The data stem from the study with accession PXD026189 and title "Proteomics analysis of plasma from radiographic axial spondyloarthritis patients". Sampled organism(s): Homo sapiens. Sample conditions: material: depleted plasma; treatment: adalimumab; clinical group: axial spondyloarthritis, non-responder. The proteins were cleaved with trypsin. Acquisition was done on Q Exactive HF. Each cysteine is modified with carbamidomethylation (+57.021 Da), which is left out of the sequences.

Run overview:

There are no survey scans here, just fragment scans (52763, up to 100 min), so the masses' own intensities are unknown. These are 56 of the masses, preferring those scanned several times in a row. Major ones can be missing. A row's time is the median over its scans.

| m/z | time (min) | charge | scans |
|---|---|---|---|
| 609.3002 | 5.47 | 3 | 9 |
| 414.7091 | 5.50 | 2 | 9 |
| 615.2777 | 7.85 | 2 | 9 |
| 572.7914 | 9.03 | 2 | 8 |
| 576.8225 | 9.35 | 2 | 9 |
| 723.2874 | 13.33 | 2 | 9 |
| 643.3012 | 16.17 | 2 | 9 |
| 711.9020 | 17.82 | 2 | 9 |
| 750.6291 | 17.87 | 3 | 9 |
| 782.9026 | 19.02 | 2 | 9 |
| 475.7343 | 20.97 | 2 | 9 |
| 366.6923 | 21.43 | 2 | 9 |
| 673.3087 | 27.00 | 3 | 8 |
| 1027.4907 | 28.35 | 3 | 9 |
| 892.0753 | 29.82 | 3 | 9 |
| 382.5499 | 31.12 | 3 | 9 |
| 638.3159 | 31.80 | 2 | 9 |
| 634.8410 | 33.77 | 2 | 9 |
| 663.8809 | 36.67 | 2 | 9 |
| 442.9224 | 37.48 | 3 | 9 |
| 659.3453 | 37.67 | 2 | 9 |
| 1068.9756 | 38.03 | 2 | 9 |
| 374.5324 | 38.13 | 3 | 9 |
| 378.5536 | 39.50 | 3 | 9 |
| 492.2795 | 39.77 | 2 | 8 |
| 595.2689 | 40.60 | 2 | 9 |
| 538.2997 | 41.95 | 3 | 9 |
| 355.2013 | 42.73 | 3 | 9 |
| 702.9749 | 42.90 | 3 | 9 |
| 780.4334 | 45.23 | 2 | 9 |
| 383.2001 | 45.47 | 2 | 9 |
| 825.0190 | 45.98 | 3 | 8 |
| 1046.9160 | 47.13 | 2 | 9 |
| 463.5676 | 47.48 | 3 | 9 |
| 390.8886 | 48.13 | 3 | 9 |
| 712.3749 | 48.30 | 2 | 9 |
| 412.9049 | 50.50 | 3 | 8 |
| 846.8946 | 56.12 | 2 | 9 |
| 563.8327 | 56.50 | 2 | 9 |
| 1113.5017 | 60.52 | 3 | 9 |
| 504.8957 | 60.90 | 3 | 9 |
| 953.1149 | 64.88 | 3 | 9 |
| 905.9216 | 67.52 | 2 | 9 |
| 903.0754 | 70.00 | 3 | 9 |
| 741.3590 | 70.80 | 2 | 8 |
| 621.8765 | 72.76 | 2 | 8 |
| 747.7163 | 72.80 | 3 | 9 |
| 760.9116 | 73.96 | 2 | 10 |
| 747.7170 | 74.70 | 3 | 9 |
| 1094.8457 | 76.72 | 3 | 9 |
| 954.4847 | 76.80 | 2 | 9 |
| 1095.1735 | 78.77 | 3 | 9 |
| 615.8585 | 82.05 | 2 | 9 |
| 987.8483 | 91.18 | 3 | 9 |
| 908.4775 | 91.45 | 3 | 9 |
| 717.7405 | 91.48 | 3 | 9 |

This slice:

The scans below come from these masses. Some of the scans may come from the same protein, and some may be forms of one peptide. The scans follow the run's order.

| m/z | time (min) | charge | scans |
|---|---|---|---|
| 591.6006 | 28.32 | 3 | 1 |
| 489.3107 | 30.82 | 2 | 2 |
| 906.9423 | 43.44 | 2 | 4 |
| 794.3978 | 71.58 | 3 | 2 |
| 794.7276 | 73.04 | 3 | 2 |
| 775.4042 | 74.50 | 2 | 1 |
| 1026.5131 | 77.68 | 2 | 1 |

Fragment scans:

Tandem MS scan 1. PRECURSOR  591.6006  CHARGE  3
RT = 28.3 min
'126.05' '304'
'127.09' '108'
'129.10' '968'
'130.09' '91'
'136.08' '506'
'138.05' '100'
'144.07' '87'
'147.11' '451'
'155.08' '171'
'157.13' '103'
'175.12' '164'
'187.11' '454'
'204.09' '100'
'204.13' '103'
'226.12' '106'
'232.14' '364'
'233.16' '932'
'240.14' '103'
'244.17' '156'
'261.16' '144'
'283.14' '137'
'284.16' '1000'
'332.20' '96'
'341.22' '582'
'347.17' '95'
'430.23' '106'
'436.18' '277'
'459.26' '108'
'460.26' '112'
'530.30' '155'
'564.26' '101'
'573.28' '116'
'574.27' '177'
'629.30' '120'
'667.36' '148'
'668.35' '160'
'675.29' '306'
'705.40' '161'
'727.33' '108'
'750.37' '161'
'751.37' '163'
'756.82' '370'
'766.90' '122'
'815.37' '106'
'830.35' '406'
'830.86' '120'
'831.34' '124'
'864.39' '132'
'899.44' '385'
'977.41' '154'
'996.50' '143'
Call: IFYNQ(+0.98)QNHYDGSTGK (less likely); or IFYNQQ(+0.98)NHYDGSTGK (less likely); or IFYN(+0.98)QQNHYDGSTGK (less likely); or IFYNQQN(+0.98)HYDGSTGK (less likely)
Too few site-determining ions to place the modification firmly.
From: Adiponectin (ADIPOQ, Q15848)
Peak annotations (top candidate):
y(1)	147.11
y(2)	204.13
y(6)	564.26
y(7)	727.33
y(8)	864.39
y(12)(2+)	675.29
y(13)(2+)	756.82
y(14)(2+)	830.35
b(2)	261.16
y(1)-H2O	129.10
y(1)-NH3	130.09
y(2)-NH3	187.11
a(2)	233.16
imm(Y)	136.08

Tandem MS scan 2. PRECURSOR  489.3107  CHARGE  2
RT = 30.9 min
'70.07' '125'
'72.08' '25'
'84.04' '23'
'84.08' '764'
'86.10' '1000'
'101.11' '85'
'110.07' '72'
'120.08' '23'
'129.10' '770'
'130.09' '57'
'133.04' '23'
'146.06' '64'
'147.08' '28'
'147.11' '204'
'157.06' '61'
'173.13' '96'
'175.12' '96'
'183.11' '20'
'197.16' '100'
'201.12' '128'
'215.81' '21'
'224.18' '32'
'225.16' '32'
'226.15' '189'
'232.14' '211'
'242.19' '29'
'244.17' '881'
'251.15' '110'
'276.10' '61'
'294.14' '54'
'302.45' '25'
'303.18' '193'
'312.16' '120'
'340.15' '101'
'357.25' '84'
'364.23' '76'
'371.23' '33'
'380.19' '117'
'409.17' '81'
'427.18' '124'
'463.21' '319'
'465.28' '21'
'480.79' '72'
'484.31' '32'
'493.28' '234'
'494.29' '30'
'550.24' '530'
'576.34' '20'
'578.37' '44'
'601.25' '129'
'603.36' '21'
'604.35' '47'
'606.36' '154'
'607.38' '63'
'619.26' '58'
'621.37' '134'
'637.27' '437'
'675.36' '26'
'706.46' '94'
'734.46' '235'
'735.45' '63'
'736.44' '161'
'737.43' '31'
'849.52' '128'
Call: KLELHLPK (almost certain)
From: Kallistatin (SERPINA4, P29622)
Peak annotations:
y(1)	147.11
y(2)	244.17
y(3)	357.25
y(6)	736.44
y(7)	849.52
b(2)	242.19
b(3)	371.23
b(4)	484.31
b(5)	621.37
b(6)	734.46
y(1)-H2O	129.10
y(1)-NH3	130.09
y(2)-H2O	226.15
b(2)-H2O	224.18
b(2)-NH3	225.16
b(5)-H2O	603.36
a(1)	101.11
a(6)	706.46
p-NH3(2+)	480.79
internal LHL	364.23
internal ELH	380.19
internal LELH	493.28
imm(P)	70.07
imm(E-H2O)	84.04
imm(K-NH3)	84.08
imm(L/I)	86.10
imm(H)	110.07

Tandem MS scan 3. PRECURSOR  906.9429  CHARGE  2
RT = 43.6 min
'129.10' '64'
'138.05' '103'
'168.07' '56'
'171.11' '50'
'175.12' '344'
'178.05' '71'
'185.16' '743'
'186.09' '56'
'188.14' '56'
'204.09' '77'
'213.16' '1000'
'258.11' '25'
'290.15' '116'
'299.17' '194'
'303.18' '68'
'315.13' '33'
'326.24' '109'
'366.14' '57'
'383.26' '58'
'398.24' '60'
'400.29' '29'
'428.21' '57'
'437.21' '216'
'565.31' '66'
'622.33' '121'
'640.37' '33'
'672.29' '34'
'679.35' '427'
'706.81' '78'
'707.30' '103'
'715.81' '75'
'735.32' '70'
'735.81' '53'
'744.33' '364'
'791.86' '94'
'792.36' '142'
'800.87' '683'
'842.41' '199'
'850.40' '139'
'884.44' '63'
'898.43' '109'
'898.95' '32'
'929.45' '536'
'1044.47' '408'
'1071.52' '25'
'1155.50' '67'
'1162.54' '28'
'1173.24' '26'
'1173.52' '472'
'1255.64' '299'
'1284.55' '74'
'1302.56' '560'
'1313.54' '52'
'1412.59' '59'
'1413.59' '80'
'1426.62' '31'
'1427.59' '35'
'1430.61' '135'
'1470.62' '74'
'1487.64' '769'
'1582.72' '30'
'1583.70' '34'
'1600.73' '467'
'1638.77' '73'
Call: IVLGQEQ(+0.98)DSYGGKFDR (almost certain)
From: Serum amyloid P-component (APCS, P02743)
Peak annotations:
y(1)	175.12
y(2)	290.15
y(3)	437.21
y(4)	565.31
y(5)	622.33
y(6)	679.35
y(7)	842.41
y(8)	929.45
y(9)	1044.47
y(10)	1173.52
y(11)	1302.56
y(12)	1430.61
y(12)(2+)	715.81
y(13)	1487.64
y(13)(2+)	744.33
y(14)	1600.73
y(14)(2+)	800.87
y(15)(2+)	850.40
b(2)	213.16
b(3)	326.24
b(4)	383.26
b(6)	640.37
b(8)	884.44
b(15)	1638.77
y(10)-H2O	1155.50
y(11)-H2O	1284.55
y(12)-NH3	1413.59
y(12)-H2O(2+)	706.81
y(12)-NH3(2+)	707.30
y(13)-NH3	1470.62
y(13)-H2O(2+)	735.32
y(13)-NH3(2+)	735.81
y(14)-H2O	1582.72
y(14)-NH3	1583.70
y(14)-H2O(2+)	791.86
y(14)-NH3(2+)	792.36
a(2)	185.16
p-NH3(2+)	898.43
internal LG	171.11
internal GQ	186.09
internal QE	258.11
internal LGQ	299.17
internal VLGQ	398.24
internal LGQE	428.21

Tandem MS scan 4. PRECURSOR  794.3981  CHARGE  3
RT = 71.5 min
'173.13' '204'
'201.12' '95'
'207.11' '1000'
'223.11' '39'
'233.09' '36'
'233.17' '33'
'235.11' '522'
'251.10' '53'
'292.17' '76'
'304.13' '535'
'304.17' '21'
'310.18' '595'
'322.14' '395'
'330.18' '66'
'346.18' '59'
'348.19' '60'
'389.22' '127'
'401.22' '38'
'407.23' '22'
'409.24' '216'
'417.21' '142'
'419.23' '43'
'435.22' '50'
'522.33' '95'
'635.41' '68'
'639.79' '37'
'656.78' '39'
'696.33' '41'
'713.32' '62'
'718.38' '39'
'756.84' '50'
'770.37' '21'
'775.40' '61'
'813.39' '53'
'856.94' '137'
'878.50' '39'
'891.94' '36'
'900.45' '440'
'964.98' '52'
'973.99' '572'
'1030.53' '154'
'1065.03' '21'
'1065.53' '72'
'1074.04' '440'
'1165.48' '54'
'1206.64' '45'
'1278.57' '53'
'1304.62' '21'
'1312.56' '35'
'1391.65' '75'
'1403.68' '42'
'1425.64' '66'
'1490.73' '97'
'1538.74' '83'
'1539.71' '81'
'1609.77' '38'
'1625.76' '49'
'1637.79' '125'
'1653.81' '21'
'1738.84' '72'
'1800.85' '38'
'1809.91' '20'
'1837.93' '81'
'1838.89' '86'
Call: AYSLFSYNTQGRDNELLVYK (almost certain)
From: Serum amyloid P-component (APCS, P02743)
Peak annotations:
y(2)	310.18
y(3)	409.24
y(4)	522.33
y(5)	635.41
y(7)	878.50
y(10)	1206.64
y(12)(2+)	718.38
y(13)(2+)	775.40
y(14)(2+)	856.94
y(15)(2+)	900.45
y(16)(2+)	973.99
y(17)(2+)	1030.53
y(18)(2+)	1074.04
b(2)	235.11
b(3)	322.14
b(4)	435.22
y(2)-H2O	292.17
y(15)-NH3(2+)	891.94
y(16)-H2O(2+)	964.98
y(18)-H2O(2+)	1065.03
y(18)-NH3(2+)	1065.53
b(3)-H2O	304.13
b(4)-H2O	417.21
a(2)	207.11
a(4)	407.23
internal SL-CO	173.13
internal SL	201.12
internal YS-CO	223.11
internal YS-H2O	233.09
internal YS	251.10
internal SLF-H2O	330.18
internal SLF	348.19

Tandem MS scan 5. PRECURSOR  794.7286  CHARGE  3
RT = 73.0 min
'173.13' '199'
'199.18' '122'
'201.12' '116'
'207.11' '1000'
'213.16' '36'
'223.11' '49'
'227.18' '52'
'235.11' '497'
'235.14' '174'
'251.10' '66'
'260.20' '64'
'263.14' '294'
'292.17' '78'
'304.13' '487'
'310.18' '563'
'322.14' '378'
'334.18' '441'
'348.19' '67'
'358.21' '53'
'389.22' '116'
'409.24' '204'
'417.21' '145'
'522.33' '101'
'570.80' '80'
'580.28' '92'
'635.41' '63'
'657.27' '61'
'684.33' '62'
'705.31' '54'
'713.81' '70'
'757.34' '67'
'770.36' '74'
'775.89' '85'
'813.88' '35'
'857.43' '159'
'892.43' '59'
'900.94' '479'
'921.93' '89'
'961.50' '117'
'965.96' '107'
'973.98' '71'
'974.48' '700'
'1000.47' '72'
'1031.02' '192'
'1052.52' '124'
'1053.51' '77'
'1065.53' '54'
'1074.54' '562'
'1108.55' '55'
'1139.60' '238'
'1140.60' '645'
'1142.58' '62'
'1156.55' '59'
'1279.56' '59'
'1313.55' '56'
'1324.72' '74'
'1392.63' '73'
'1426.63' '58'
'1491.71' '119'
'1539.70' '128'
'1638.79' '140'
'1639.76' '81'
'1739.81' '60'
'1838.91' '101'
Call: AYSLFSYN(+0.98)TQGRDNELLVYK (less likely); or AYSLFSYNTQ(+0.98)GRDNELLVYK (less likely); or AYSLFSYNTQGRDN(+0.98)ELLVYK (less likely)
Too few site-determining ions to place the modification firmly.
From: Serum amyloid P-component (APCS, P02743)
Peak annotations (top candidate):
y(2)	310.18
y(3)	409.24
y(4)	522.33
y(5)	635.41
y(13)(2+)	775.89
y(14)(2+)	857.43
y(15)(2+)	900.94
y(16)(2+)	974.48
y(17)(2+)	1031.02
y(18)(2+)	1074.54
b(2)	235.11
b(3)	322.14
y(2)-H2O	292.17
y(15)-NH3(2+)	892.43
y(16)-NH3(2+)	965.96
y(18)-H2O(2+)	1065.53
b(3)-H2O	304.13
b(4)-H2O	417.21
a(2)	207.11
internal SL-CO	173.13
internal LL-CO	199.18
internal SL	201.12
internal LV	213.16
internal YS-CO	223.11
internal LL	227.18
internal VY-CO	235.14
internal YS	251.10
internal VY	263.14
internal SLF	348.19

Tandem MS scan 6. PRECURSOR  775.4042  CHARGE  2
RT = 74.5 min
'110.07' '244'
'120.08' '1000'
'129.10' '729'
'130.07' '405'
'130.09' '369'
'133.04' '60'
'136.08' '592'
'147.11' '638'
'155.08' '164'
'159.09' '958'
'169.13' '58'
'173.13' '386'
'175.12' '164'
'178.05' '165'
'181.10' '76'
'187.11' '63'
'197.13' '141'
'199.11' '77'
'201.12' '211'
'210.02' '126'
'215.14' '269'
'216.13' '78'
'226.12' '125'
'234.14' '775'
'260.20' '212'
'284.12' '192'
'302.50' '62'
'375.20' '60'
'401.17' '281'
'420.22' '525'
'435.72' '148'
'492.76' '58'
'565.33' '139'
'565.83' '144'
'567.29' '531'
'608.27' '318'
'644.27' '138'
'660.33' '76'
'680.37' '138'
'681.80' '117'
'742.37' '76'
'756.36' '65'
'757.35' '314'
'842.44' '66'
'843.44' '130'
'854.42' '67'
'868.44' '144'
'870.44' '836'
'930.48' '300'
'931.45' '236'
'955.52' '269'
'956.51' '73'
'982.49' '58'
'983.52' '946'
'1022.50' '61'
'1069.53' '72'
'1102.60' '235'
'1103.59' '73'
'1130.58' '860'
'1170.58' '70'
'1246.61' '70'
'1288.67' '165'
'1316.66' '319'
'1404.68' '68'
Call: RQ(+0.98)DNEILIFWSK (highly likely)
From: C-reactive protein (CRP, P02741)
Peak annotations:
y(1)	147.11
y(2)	234.14
y(3)	420.22
y(4)	567.29
y(5)	680.37
b(3)	401.17
b(5)	644.27
b(6)	757.35
b(7)	870.44
b(7)(2+)	435.72
b(8)	983.52
b(9)	1130.58
b(10)	1316.66
y(1)-H2O	129.10
y(1)-NH3	130.09
y(2)-H2O	216.13
a(7)	842.44
a(8)	955.52
a(10)	1288.67
imm(F)	120.08
imm(W)	159.09

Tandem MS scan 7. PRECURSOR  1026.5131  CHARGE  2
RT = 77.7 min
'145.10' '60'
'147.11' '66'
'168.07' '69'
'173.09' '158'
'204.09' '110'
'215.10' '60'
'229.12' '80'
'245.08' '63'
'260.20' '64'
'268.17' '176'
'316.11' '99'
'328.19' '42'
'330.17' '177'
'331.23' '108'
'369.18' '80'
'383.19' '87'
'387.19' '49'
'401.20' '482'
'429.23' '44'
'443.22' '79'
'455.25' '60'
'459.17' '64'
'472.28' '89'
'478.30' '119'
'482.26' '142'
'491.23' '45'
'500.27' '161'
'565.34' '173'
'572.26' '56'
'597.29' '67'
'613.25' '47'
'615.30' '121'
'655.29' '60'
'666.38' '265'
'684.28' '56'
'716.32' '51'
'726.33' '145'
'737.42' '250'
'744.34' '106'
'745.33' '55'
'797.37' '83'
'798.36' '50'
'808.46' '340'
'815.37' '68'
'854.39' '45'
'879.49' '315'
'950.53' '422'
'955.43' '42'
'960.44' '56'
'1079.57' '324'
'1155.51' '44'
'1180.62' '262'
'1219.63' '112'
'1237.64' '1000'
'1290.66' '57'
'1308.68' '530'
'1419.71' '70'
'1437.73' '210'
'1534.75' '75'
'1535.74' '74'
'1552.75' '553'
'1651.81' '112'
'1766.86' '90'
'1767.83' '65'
Call: ATLDVDEAGTEAAAATSFAIK (almost certain)
From: Kallistatin (SERPINA4, P29622)
Peak annotations:
y(1)	147.11
y(2)	260.20
y(3)	331.23
y(4)	478.30
y(5)	565.34
y(6)	666.38
y(7)	737.42
y(8)	808.46
y(9)	879.49
y(10)	950.53
y(11)	1079.57
y(12)	1180.62
y(13)	1237.64
y(14)	1308.68
y(15)	1437.73
y(16)	1552.75
y(17)	1651.81
y(18)	1766.86
b(2)	173.09
b(4)	401.20
b(5)	500.27
b(6)	615.30
b(7)	744.34
b(8)	815.37
y(13)-H2O	1219.63
y(14)-H2O	1290.66
y(15)-H2O	1419.71
y(16)-H2O	1534.75
y(16)-NH3	1535.74
b(3)-H2O	268.17
b(4)-H2O	383.19
b(5)-H2O	482.26
b(6)-H2O	597.29
b(7)-H2O	726.33
b(8)-H2O	797.37
b(9)-H2O	854.39
b(10)-H2O	955.43
b(12)-H2O	1155.51
a(2)	145.10
internal DV	215.10
internal LD	229.12
internal DE	245.08
internal DEA	316.11
internal LDV	328.19
internal TLD	330.17
internal TLDV	429.23
internal LDVD	443.22
internal DVDE	459.17

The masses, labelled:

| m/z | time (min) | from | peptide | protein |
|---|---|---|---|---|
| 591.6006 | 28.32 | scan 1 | IFYNQ(+0.98)QNHYDGSTGK (site uncertain) | ADIPOQ |
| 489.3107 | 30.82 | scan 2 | KLELHLPK | SERPINA4 |
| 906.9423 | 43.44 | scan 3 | IVLGQEQ(+0.98)DSYGGKFDR | APCS |
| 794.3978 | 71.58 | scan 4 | AYSLFSYNTQGRDNELLVYK | APCS |
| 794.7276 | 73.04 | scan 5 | AYSLFSYN(+0.98)TQGRDNELLVYK (site uncertain) | APCS |
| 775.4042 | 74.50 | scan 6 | RQ(+0.98)DNEILIFWSK | CRP |
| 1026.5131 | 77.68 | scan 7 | ATLDVDEAGTEAAAATSFAIK | SERPINA4 |

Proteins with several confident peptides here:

- Scans 2 and 7: 2 peptides of Kallistatin (SERPINA4, P29622). These scans cover residues 313-320 and 366-386 of its 427 residues.
- Scans 3, 4 and 5: 2 peptides of Serum amyloid P-component (APCS, P02743). These scans cover residues 65-84 and 150-165 of its 223 residues.